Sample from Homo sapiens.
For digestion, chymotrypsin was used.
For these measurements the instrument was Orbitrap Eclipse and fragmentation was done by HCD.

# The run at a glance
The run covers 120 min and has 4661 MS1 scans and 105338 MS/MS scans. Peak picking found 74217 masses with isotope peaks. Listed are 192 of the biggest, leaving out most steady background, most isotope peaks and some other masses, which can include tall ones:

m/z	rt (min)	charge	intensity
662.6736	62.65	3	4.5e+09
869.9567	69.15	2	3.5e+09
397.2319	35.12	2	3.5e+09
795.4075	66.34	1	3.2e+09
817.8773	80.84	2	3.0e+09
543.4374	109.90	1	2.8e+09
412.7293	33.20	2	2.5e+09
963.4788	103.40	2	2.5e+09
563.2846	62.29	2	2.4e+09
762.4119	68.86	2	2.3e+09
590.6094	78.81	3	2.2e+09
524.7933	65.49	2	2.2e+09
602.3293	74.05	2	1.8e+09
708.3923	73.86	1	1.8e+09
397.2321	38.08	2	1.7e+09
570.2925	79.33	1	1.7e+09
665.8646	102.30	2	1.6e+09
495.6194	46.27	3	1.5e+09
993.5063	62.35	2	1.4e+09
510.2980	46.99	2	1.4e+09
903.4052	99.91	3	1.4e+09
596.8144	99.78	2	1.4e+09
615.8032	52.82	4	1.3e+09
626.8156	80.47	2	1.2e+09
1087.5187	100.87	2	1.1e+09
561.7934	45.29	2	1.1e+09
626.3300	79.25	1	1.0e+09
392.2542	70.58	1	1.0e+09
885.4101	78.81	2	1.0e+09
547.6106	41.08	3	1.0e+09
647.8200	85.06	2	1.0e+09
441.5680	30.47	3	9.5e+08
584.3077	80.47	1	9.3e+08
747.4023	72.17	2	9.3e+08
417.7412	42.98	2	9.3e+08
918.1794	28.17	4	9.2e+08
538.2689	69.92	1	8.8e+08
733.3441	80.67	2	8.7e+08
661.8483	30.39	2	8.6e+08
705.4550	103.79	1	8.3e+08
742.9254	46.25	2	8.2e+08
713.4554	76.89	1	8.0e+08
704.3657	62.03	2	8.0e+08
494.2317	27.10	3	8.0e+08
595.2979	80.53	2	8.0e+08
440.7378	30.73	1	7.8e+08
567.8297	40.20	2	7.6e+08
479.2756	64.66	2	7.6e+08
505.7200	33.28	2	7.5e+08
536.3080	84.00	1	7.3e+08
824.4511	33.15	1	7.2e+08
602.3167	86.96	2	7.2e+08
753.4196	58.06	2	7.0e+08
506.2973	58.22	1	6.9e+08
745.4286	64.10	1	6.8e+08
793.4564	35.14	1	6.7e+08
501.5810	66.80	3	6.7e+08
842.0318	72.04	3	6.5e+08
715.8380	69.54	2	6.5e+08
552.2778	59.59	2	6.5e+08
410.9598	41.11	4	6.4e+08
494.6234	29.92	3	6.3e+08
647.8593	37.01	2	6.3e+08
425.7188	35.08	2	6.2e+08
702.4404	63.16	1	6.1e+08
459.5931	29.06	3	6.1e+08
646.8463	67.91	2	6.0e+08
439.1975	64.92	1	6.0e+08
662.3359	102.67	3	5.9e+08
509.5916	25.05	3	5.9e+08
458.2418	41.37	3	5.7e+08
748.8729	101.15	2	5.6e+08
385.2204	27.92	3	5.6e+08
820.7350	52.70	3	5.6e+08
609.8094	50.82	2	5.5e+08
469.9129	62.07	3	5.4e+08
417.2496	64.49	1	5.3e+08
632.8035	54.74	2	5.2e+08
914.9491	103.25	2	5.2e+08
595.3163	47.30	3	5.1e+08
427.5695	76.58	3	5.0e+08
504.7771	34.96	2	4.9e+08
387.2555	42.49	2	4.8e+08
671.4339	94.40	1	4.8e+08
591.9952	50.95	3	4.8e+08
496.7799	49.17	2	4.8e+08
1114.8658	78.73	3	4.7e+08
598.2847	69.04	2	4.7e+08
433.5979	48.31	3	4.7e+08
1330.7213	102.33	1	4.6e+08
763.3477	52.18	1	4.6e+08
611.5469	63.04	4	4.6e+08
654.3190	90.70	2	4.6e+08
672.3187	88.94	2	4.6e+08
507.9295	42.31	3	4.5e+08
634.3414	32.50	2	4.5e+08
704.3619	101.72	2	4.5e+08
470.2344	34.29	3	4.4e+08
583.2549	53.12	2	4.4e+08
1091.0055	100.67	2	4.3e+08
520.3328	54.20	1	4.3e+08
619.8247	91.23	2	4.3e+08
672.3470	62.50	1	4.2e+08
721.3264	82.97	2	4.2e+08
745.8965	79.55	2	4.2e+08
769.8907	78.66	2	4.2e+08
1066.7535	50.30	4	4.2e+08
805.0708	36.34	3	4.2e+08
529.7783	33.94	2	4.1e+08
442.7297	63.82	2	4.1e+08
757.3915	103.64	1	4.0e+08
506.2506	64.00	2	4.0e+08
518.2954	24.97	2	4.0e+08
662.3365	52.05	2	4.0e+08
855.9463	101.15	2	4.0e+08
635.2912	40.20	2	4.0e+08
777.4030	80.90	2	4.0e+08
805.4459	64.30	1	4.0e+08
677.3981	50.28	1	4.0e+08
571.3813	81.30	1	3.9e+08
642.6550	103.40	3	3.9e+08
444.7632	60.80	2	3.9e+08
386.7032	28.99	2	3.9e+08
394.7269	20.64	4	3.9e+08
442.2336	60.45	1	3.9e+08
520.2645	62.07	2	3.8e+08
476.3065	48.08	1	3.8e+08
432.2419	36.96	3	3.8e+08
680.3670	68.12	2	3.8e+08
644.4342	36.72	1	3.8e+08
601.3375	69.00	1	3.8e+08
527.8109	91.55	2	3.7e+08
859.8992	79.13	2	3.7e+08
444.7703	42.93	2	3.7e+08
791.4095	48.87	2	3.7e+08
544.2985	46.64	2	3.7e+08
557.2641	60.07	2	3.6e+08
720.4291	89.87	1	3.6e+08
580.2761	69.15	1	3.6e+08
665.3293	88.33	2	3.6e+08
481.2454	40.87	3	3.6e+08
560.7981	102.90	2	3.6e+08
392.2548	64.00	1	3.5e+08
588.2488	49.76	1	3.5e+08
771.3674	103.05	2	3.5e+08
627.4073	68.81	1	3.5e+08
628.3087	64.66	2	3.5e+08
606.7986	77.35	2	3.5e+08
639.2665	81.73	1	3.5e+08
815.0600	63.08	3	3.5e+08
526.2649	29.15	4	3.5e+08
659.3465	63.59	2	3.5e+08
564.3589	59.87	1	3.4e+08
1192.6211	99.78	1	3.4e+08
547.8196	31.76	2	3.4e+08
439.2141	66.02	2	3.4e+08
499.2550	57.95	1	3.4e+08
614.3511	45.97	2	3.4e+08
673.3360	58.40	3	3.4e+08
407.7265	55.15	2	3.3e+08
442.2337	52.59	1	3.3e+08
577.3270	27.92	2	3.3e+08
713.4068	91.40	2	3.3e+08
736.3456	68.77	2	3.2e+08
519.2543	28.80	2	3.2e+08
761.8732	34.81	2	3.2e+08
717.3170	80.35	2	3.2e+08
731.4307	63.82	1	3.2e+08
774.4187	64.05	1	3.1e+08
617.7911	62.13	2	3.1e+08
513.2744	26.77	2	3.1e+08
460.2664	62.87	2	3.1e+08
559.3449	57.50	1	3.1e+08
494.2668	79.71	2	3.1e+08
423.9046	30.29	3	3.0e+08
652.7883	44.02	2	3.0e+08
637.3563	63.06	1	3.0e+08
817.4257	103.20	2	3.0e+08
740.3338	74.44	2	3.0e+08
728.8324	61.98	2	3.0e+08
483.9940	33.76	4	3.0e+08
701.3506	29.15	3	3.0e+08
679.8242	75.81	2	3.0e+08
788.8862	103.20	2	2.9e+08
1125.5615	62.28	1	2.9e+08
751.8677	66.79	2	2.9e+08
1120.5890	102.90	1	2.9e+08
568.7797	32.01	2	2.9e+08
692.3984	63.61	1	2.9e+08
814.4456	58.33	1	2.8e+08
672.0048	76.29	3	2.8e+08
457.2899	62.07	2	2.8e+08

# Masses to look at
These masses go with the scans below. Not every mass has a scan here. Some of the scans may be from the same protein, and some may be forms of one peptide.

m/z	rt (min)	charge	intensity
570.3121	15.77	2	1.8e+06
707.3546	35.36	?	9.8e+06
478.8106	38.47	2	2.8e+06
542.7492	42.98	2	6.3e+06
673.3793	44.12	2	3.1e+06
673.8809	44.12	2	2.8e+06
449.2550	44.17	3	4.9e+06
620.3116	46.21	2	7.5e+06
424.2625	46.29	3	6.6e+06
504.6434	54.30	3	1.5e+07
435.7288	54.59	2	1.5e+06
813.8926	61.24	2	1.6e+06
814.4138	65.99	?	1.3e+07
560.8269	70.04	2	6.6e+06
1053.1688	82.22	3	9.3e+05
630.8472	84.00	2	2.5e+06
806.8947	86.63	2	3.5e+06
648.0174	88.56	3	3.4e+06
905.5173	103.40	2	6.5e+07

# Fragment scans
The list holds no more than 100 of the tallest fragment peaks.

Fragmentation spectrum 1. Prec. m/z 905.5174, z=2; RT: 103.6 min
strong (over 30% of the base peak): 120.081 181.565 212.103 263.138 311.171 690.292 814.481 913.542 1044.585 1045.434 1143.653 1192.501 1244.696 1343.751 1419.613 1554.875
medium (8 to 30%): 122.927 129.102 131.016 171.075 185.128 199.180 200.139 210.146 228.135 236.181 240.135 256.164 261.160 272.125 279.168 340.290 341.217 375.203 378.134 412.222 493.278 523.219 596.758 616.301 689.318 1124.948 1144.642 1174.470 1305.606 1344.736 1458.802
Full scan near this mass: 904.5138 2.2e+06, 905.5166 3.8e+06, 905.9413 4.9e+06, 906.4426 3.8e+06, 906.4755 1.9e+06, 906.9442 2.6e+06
Fragment matches: [(814.48, "y8"), (913.54, "y9"), (1044.59, "y10"), (1143.65, "y11"), (1244.70, "y12"), (1343.75, "y13"), (1554.88, "y15"), (185.13, "b2"), (256.16, "b3"), (228.14, "int VGA"), (311.17, "int PNV"), (341.22, "int LVGA")]
Candidate peptides:
#1 AIAPNVTVMVGELVGARL - high

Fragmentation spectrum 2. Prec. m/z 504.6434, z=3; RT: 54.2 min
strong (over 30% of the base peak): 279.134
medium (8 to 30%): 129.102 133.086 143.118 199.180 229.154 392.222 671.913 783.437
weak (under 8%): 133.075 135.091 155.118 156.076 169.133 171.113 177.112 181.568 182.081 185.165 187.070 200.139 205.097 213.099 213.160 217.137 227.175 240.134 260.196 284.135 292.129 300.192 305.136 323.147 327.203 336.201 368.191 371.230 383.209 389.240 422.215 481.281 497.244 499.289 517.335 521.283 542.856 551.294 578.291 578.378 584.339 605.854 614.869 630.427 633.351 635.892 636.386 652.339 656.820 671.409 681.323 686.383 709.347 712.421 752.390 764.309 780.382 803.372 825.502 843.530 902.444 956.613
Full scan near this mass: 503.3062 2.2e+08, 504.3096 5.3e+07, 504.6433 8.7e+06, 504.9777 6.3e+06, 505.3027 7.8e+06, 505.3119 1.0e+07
Fragment matches: [(260.20, "y2"), (389.24, "y3"), (517.34, "y4"), (843.53, "y8"), (956.61, "y9"), (542.86, "y10++"), (578.38, "y11++"), (635.89, "y12++"), (671.41, "y13++"), (171.11, "b2"), (783.44, "b9"), (392.22, "b9++"), (371.23, "y3-H2O"), (143.12, "a2"), (327.20, "int LGGV"), (671.91, "y13++ isotope")]
Candidate peptides:
#1 AVADAKLGGVIKEKL - very high

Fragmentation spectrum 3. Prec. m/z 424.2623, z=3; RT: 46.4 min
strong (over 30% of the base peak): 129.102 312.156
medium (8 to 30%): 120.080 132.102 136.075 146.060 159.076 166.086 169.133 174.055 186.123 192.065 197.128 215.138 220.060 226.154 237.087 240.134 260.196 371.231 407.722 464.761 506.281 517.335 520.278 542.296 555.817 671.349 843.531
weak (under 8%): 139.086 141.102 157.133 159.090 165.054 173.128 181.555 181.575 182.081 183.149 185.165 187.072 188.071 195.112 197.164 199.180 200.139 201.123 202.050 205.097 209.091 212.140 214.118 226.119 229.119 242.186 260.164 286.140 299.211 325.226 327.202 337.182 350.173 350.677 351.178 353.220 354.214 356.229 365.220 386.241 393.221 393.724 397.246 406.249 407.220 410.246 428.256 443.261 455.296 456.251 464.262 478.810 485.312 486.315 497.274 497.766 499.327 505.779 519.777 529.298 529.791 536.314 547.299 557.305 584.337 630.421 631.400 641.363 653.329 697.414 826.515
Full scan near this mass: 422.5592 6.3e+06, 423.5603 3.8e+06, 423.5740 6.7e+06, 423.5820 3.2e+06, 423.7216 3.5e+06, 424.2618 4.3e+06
Compared with scan 2, this peptide measures about 241.14 Da lighter. Recurring here: scan 2's y2, y4 and y8. Shifted by that mass: that scan's b9 to 542.30 (b6 here).
Fragment matches: [(132.10, "y1"), (260.20, "y2"), (517.34, "y4"), (630.42, "y5"), (843.53, "y8"), (478.81, "y9++"), (187.07, "b2"), (428.26, "b4"), (542.30, "b6"), (641.36, "b7"), (242.19, "y2-H2O"), (371.23, "y3-H2O"), (499.33, "y4-H2O"), (826.52, "y8-NH3"), (410.25, "b4-H2O"), (159.08, "a2")]
Candidate peptides:
#1 DAKLGGVIKEKL - high

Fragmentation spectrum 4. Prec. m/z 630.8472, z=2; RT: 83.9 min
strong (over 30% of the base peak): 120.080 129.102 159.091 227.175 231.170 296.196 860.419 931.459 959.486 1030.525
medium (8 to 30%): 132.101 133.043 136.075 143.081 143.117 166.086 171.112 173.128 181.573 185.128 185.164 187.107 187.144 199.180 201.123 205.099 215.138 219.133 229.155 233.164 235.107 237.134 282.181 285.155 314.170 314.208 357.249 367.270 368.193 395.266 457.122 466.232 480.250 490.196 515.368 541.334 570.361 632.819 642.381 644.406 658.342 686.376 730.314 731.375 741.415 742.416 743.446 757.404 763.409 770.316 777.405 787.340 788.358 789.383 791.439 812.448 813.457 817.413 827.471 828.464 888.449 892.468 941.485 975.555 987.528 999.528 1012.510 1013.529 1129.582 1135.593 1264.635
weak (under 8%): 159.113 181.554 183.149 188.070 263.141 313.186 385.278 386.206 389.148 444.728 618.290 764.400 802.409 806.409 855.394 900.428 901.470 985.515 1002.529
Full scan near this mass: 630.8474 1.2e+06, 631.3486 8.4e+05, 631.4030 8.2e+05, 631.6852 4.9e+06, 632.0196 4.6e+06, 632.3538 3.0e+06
Fragment matches: [(132.10, "y1"), (231.17, "y2"), (143.08, "b2"), (389.15, "b4"), (490.20, "b5"), (618.29, "b6"), (731.38, "b7"), (860.42, "b8"), (959.49, "b9"), (480.25, "b9++"), (1030.53, "b10"), (1129.58, "b11"), (1012.51, "b10-H2O"), (1002.53, "a10")]
Candidate peptides:
#1 AAMDTKLEVAVL - very high

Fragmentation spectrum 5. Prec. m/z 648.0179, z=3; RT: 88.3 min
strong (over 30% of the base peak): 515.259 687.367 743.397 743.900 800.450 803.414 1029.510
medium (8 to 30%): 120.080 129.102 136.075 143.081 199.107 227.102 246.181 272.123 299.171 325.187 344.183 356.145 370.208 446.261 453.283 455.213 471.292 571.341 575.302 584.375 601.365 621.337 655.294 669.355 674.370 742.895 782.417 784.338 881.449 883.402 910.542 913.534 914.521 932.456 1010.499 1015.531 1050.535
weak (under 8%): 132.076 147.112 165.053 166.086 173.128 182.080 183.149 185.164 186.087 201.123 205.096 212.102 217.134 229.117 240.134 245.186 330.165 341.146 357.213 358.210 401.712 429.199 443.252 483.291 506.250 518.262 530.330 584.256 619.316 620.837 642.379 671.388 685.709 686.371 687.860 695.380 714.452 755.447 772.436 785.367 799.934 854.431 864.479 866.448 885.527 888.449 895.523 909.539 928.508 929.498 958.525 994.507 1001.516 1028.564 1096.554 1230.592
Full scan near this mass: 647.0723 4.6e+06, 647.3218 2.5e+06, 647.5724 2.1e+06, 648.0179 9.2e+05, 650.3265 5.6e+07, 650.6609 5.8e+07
Fragment matches: [(147.11, "y1"), (246.18, "y2"), (446.26, "y4"), (575.30, "y5"), (674.37, "y6"), (803.41, "y7"), (932.46, "y8"), (1029.51, "y9"), (515.26, "y9++"), (358.21, "b4"), (471.29, "b5"), (687.37, "b7"), (344.18, "b7++"), (800.45, "b8"), (913.53, "b9"), (129.10, "y1-H2O"), (357.21, "y3-H2O"), (506.25, "y9-H2O++"), (212.10, "b3-H2O"), (453.28, "b5-H2O"), (669.36, "b7-H2O"), (895.52, "b9-H2O"), (173.13, "int LS-CO"), (199.11, "int PE-CO"), (201.12, "int LS"), (227.10, "int PE"), (229.12, "int EV"), (330.17, "int LSE"), (356.15, "int PEE"), (429.20, "int EVEA"), (443.25, "int LSEL"), (455.21, "int PEEV"), (584.26, "int PEEVE"), (655.29, "int PEEVEA")]
Candidate peptides:
#1 ASAKLSELLPEEVEAEVK - very high

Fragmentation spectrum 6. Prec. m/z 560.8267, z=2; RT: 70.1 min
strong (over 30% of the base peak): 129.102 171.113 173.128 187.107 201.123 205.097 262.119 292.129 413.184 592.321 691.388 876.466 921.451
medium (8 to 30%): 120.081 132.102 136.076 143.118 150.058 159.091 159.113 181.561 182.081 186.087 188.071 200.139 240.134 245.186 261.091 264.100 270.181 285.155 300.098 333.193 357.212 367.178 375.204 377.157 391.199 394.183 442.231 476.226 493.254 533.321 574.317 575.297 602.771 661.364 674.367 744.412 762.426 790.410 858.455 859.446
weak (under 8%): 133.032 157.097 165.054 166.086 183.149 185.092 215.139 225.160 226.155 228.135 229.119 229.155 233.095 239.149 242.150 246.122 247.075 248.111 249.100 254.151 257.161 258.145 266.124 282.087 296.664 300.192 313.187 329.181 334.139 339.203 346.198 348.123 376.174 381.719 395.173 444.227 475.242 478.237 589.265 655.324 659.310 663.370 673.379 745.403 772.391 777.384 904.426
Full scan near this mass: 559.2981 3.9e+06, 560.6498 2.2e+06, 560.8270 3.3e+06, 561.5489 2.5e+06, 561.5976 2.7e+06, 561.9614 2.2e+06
Fragment matches: [(132.10, "y1"), (245.19, "y2"), (266.12, "b2"), (394.18, "b3"), (493.25, "b4"), (592.32, "b5"), (296.66, "b5++"), (691.39, "b6"), (346.20, "b6++"), (762.43, "b7"), (381.72, "b7++"), (876.47, "b8"), (248.11, "b2-H2O"), (249.10, "b2-NH3"), (376.17, "b3-H2O"), (377.16, "b3-NH3"), (475.24, "b4-H2O"), (476.23, "b4-NH3"), (575.30, "b5-NH3"), (673.38, "b6-H2O"), (674.37, "b6-NH3"), (744.41, "b7-H2O"), (745.40, "b7-NH3"), (858.46, "b8-H2O"), (859.45, "b8-NH3"), (270.18, "int VVA"), (285.16, "int VAN")]
Candidate peptides:
#1 QHQVVVANIL - very high

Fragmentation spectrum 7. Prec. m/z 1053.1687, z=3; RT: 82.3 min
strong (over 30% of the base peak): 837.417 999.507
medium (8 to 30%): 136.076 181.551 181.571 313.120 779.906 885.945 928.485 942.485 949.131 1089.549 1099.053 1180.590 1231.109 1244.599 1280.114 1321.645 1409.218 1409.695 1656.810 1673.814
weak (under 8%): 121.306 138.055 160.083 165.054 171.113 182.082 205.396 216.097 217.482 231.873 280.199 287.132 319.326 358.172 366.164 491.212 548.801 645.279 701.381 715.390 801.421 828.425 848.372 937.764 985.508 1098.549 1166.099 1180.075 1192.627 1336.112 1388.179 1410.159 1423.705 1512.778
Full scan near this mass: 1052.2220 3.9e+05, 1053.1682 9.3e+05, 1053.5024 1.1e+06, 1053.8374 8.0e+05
Fragment matches: [(182.08, "y1"), (313.12, "y2"), (548.80, "b10++"), (715.39, "b13++"), (779.91, "b14++"), (1673.81, "b15"), (837.42, "b15++"), (885.95, "b16++"), (942.49, "b17++"), (999.51, "b18++"), (1098.55, "b20++"), (1180.08, "b21++"), (1244.60, "b22++"), (1280.11, "b23++"), (1192.63, "b11-NH3"), (1656.81, "b15-NH3"), (828.43, "b15-H2O++"), (1089.55, "b20-H2O++"), (1321.65, "b24-H2O++"), (171.11, "int IG"), (216.10, "int TN"), (358.17, "int ATNA"), (491.21, "int PTYE"), (136.08, "immonium Y"), (1099.05, "b20++ isotope")]
Candidate peptides:
#1 LAQERARAAEIGYEDPINPTYEATNAMY - high

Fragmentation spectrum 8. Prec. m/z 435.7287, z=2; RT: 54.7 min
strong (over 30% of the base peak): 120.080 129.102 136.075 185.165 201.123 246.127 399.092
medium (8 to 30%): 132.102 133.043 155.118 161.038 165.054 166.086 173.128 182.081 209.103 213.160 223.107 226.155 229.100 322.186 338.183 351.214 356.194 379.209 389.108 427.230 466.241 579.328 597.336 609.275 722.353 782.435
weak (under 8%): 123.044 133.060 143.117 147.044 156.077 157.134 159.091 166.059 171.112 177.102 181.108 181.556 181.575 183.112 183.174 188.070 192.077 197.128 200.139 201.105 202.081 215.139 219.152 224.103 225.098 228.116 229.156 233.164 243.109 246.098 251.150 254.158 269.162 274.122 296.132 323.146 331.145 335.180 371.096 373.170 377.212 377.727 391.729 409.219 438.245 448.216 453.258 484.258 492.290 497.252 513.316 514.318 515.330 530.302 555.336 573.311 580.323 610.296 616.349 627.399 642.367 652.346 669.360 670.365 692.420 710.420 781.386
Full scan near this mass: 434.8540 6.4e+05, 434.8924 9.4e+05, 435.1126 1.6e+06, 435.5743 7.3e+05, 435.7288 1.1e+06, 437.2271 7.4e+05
Fragment matches: [(132.10, "y1"), (356.19, "y3"), (427.23, "y4"), (597.34, "y6"), (710.42, "y7"), (274.12, "b2"), (331.15, "b3"), (201.12, "y2-H2O"), (338.18, "y3-H2O"), (409.22, "y4-H2O"), (579.33, "y6-H2O"), (497.25, "b5-H2O"), (133.04, "a1"), (246.13, "a2"), (322.19, "int LAH"), (379.21, "int GLAH")]
Candidate peptides:
#1 C(cam)LGLAHSL - very high

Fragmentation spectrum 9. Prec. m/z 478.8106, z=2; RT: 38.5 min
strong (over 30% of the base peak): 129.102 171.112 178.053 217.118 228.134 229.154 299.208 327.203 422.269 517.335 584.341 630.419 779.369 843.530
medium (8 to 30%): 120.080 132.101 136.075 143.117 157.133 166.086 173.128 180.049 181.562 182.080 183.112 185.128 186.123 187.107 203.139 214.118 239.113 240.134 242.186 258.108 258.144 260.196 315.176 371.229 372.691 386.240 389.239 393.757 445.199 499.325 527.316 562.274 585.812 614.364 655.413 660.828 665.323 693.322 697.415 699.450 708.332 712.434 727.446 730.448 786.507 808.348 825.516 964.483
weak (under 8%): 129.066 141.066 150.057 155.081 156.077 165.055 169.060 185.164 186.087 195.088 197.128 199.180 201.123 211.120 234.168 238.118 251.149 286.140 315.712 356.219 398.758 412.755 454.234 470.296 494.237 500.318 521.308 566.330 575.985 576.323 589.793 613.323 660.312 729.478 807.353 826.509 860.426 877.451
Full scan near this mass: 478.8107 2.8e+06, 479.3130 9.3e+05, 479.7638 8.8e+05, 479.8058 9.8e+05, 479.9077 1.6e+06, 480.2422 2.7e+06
Compared with scan 3, this peptide measures about 314.16 Da lighter. The peaks in common include that scan's y1, y2, y4, y5 and y8. Moved by the same mass: scan 3's b6 to 228.13 (b3 here), b7 to 327.20 (b4 here).
Fragment matches: [(132.10, "y1"), (260.20, "y2"), (389.24, "y3"), (517.34, "y4"), (630.42, "y5"), (315.71, "y5++"), (729.48, "y6"), (786.51, "y7"), (393.76, "y7++"), (843.53, "y8"), (422.27, "y8++"), (171.11, "b2"), (228.13, "b3"), (327.20, "b4"), (697.42, "b7"), (825.52, "b8"), (242.19, "y2-H2O"), (371.23, "y3-H2O"), (499.33, "y4-H2O"), (826.51, "y8-NH3"), (143.12, "a2"), (299.21, "a4"), (470.30, "parent-NH3++"), (214.12, "int GGV"), (386.24, "int KEK")]
Candidate peptides:
#1 LGGVIKEKL - very high

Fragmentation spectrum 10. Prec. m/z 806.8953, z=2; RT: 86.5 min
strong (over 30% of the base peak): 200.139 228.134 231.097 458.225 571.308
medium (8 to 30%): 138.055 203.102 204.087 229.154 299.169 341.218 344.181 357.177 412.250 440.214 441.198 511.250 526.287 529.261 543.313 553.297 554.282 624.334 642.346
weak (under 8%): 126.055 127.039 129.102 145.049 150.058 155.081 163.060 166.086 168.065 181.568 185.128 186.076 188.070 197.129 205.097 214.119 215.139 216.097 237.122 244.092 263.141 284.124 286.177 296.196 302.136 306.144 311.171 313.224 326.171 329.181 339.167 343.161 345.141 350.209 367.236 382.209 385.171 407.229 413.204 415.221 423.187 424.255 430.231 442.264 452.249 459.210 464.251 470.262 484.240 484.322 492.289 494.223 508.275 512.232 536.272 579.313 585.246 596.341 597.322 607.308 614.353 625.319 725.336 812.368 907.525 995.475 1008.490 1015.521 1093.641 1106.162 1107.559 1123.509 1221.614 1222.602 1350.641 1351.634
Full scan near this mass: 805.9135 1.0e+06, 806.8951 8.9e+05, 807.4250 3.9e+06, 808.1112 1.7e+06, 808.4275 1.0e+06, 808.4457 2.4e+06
Fragment matches: [(150.06, "y1"), (263.14, "y2"), (228.13, "b2"), (725.34, "b6"), (812.37, "b7"), (1008.49, "b9"), (1107.56, "b10"), (554.28, "b10++"), (1350.64, "b12"), (200.14, "a2"), (1351.63, "b12 isotope")]
Candidate peptides:
#1 NLSC(cam)IHSPVVNELM - very high

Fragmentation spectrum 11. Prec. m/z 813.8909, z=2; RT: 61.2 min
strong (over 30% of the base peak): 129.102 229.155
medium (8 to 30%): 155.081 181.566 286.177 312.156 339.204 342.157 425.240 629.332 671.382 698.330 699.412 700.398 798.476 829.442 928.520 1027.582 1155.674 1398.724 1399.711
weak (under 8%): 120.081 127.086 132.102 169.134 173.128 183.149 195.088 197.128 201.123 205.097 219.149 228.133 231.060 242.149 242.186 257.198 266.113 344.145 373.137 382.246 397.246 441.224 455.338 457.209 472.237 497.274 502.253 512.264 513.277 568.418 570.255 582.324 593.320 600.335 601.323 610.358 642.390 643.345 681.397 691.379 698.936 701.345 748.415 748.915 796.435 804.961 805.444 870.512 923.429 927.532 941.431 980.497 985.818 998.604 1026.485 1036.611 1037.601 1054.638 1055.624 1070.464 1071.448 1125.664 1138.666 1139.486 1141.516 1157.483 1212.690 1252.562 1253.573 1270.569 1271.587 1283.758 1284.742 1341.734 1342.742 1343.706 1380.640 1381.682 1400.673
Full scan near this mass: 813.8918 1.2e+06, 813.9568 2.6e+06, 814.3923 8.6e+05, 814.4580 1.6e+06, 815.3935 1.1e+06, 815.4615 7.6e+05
Fragment matches: [(132.10, "y1"), (229.16, "y2"), (195.09, "b2"), (342.16, "b3"), (441.22, "b4"), (512.26, "b5"), (698.33, "b7"), (1070.46, "b10"), (1157.48, "b11"), (1270.57, "b12"), (339.20, "y3-H2O"), (1139.49, "b11-H2O"), (1252.56, "b12-H2O"), (228.13, "int VAG"), (373.14, "int EDQ"), (120.08, "immonium F"), (1253.57, "b12-H2O isotope")]
Candidate peptides:
#1 GHFVAGEDQESIQPL - very high

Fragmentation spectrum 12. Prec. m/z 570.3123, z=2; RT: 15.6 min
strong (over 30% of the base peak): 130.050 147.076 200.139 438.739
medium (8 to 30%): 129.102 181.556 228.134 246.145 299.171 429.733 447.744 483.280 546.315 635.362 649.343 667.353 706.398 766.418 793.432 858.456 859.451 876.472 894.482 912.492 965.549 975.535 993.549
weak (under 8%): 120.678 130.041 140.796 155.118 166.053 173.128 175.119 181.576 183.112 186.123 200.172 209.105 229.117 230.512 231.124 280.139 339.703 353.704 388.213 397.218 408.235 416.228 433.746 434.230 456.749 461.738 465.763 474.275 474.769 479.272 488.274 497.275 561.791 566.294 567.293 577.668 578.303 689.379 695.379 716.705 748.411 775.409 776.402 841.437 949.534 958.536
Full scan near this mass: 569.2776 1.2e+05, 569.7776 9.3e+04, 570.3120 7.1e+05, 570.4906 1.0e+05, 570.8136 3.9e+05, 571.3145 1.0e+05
Fragment matches: [(147.08, "y1"), (246.15, "y2"), (434.23, "y4"), (912.49, "y9"), (456.75, "y9++"), (228.13, "b2"), (299.17, "b3"), (635.36, "b6"), (706.40, "b7"), (353.70, "b7++"), (793.43, "b8"), (397.22, "b8++"), (894.48, "b9"), (447.74, "b9++"), (993.55, "b10"), (497.28, "b10++"), (130.05, "y1-NH3"), (229.12, "y2-NH3"), (546.32, "b5-H2O"), (689.38, "b7-NH3"), (775.41, "b8-H2O"), (776.40, "b8-NH3"), (388.21, "b8-H2O++"), (876.47, "b9-H2O"), (438.74, "b9-H2O++"), (975.54, "b10-H2O"), (488.27, "b10-H2O++"), (200.14, "a2"), (965.55, "a10"), (561.79, "parent-NH3++"), (209.11, "int HA"), (280.14, "int HAA"), (408.24, "int AKHA")]
Candidate peptides:
#1 NLAKHAASTVQ - very high

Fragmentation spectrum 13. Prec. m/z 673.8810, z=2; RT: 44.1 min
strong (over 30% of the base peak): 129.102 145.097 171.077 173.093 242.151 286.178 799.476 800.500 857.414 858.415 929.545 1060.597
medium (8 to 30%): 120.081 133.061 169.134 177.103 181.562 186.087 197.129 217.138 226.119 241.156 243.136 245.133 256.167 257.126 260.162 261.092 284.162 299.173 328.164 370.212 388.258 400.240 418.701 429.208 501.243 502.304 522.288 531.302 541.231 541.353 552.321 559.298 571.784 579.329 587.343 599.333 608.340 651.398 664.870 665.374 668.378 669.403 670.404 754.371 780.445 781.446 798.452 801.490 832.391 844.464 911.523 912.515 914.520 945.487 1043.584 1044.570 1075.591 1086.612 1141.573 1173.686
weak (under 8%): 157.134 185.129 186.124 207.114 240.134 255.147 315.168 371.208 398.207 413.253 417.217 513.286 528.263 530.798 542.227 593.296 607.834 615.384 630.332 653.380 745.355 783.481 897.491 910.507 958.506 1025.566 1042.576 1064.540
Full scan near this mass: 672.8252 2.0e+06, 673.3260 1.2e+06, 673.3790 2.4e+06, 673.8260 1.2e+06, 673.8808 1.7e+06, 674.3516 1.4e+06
Fragment matches: [(260.16, "y2"), (388.26, "y3"), (502.30, "y4"), (615.38, "y5"), (800.50, "y7"), (929.55, "y8"), (1060.60, "y9"), (530.80, "y9++"), (1173.69, "y10"), (587.34, "y10++"), (173.09, "b2"), (286.18, "b3"), (417.22, "b4"), (844.46, "b8"), (958.51, "b9"), (1086.61, "b10"), (607.83, "b11++"), (242.15, "y2-H2O"), (243.14, "y2-NH3"), (783.48, "y7-NH3"), (911.52, "y8-H2O"), (912.52, "y8-NH3"), (1042.58, "y9-H2O"), (522.29, "y9-NH3++"), (599.33, "b11-NH3++"), (145.10, "a2"), (664.87, "parent-NH3++"), (315.17, "int EGK"), (371.21, "int NKQ"), (413.25, "int GKIN"), (531.30, "y9++ isotope"), (608.34, "b11++ isotope"), (665.37, "parent-NH3++ isotope"), (1043.58, "y9-H2O isotope")]
Candidate peptides:
#1 TALMEGKINKQL with an M+1 precursor - very high

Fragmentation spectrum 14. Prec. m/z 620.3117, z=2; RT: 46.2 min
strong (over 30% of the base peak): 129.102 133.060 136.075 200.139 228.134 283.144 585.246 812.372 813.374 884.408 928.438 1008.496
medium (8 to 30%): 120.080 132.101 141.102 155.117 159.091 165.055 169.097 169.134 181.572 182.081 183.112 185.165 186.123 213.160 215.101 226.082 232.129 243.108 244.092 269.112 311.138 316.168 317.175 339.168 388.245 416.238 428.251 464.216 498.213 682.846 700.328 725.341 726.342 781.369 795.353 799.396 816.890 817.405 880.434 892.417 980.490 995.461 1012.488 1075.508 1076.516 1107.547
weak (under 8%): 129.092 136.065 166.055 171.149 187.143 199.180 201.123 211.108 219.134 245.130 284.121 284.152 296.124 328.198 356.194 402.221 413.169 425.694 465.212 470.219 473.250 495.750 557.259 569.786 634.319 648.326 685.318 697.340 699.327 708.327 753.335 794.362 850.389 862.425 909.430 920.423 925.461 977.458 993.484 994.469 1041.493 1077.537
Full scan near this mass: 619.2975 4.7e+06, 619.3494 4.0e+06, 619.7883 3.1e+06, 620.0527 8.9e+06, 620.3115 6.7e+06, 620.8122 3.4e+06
Compared with scan 10, this peptide measures about 373.17 Da lighter. Recurring here: scan 10's b2, b6, b7 and b9.
Fragment matches: [(133.06, "y1"), (232.13, "y2"), (428.25, "y4"), (925.46, "y8"), (1012.49, "y9"), (228.13, "b2"), (725.34, "b6"), (812.37, "b7"), (909.43, "b8"), (1008.50, "b9"), (215.10, "y2-NH3"), (994.47, "y9-H2O"), (995.46, "y9-NH3"), (211.11, "b2-NH3"), (794.36, "b7-H2O"), (795.35, "b7-NH3"), (495.75, "b9-H2O++"), (200.14, "a2"), (498.21, "int SC(cam)IH")]
Candidate peptides:
#1 NLSC(cam)IHSPVVN - very high

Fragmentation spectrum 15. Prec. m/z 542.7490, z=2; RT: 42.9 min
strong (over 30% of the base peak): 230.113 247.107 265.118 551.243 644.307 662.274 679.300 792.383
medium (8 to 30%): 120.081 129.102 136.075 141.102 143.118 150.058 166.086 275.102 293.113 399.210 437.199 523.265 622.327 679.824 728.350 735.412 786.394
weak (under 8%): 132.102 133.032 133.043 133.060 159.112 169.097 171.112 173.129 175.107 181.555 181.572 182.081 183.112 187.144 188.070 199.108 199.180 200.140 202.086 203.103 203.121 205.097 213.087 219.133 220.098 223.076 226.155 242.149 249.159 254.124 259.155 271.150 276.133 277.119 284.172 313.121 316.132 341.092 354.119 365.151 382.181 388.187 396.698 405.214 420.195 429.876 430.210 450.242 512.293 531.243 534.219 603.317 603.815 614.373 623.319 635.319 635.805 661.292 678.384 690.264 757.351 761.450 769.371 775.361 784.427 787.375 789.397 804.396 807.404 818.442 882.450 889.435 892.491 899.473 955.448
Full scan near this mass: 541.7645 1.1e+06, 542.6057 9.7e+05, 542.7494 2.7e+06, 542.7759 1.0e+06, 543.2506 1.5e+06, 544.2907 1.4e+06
Fragment matches: [(150.06, "y1"), (437.20, "y3"), (551.24, "y4"), (679.30, "y5"), (792.38, "y6"), (396.70, "y6++"), (955.45, "y7"), (293.11, "b2"), (804.40, "b6"), (534.22, "y4-NH3"), (662.27, "y5-NH3"), (775.36, "y6-NH3"), (275.10, "b2-H2O"), (388.19, "b3-H2O"), (786.39, "b6-H2O"), (787.38, "b6-NH3"), (265.12, "a2"), (242.15, "int LQ"), (271.15, "int NR"), (399.21, "int QNR"), (405.21, "int YLQ"), (512.29, "int LQNR"), (136.08, "immonium Y")]
Candidate peptides:
#1 EYLQNRMM - very high

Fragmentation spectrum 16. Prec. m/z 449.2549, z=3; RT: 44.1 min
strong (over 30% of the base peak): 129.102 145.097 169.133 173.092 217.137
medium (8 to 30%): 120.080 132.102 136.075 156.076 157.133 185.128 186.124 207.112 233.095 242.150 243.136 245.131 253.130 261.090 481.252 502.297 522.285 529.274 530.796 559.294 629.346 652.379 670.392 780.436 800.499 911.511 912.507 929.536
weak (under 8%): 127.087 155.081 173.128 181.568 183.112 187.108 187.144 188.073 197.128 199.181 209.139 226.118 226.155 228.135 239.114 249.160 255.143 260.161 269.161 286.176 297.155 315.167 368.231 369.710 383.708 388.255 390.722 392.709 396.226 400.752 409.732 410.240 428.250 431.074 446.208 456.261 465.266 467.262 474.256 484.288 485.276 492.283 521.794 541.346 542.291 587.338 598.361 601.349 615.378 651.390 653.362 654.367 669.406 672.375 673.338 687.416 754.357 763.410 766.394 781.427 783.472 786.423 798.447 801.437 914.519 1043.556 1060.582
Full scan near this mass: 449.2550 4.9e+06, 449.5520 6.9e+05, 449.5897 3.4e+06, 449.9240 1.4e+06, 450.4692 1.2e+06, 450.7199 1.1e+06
Fragment matches: [(132.10, "y1"), (260.16, "y2"), (388.26, "y3"), (502.30, "y4"), (615.38, "y5"), (800.50, "y7"), (400.75, "y7++"), (929.54, "y8"), (465.27, "y8++"), (1060.58, "y9"), (530.80, "y9++"), (587.34, "y10++"), (173.09, "b2"), (286.18, "b3"), (242.15, "y2-H2O"), (243.14, "y2-NH3"), (484.29, "y4-H2O"), (485.28, "y4-NH3"), (598.36, "y5-NH3"), (783.47, "y7-NH3"), (912.51, "y8-NH3"), (456.26, "y8-H2O++"), (1043.56, "y9-NH3"), (521.79, "y9-H2O++"), (522.29, "y9-NH3++"), (155.08, "b2-H2O"), (145.10, "a2"), (297.16, "int EGK-H2O"), (315.17, "int EGK"), (428.25, "int EGKI"), (446.21, "int MEGK")]
Candidate peptides:
#1 TALMEGKINKQL - very high

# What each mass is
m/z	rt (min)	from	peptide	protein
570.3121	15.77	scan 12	NLAKHAASTVQ	NOP58
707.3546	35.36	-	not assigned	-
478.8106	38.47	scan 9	LGGVIKEKL	NOP58
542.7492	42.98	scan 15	EYLQNRMM	NOP58
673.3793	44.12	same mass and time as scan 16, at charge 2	TALMEGKINKQL	NOP58
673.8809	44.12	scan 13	TALMEGKINKQL with an M+1 precursor	NOP58
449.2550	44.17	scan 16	TALMEGKINKQL	NOP58
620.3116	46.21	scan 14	NLSC(cam)IHSPVVN	NOP58
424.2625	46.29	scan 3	DAKLGGVIKEKL	NOP58
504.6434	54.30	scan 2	AVADAKLGGVIKEKL	NOP58
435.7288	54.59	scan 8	C(cam)LGLAHSL	NOP58
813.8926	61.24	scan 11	GHFVAGEDQESIQPL	PRODH
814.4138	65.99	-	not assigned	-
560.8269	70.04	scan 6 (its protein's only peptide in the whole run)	QHQVVVANIL	PPCS (rests on one peptide)
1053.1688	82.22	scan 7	LAQERARAAEIGYEDPINPTYEATNAMY	PRODH
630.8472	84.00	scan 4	AAMDTKLEVAVL	PRODH
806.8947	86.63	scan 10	NLSC(cam)IHSPVVNELM	NOP58
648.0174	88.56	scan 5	ASAKLSELLPEEVEAEVK	NOP58
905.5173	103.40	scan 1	AIAPNVTVMVGELVGARL	NOP58

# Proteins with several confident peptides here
- Scans 1, 2, 3, 5, 8, 9, 10, 12, 13, 14, 15 and 16: 11 peptides of Nucleolar protein 58 (NOP58, Q9Y2X3). These scans cover residues 61-72, 88-116, 139-146, 218-235, 273-298 and 307-317 of its 529 residues.
- Scans 4, 7 and 11: 3 peptides of Proline dehydrogenase 1, mitochondrial (PRODH, O43272). These scans cover residues 115-129, 271-282 and 447-474 of its 600 residues.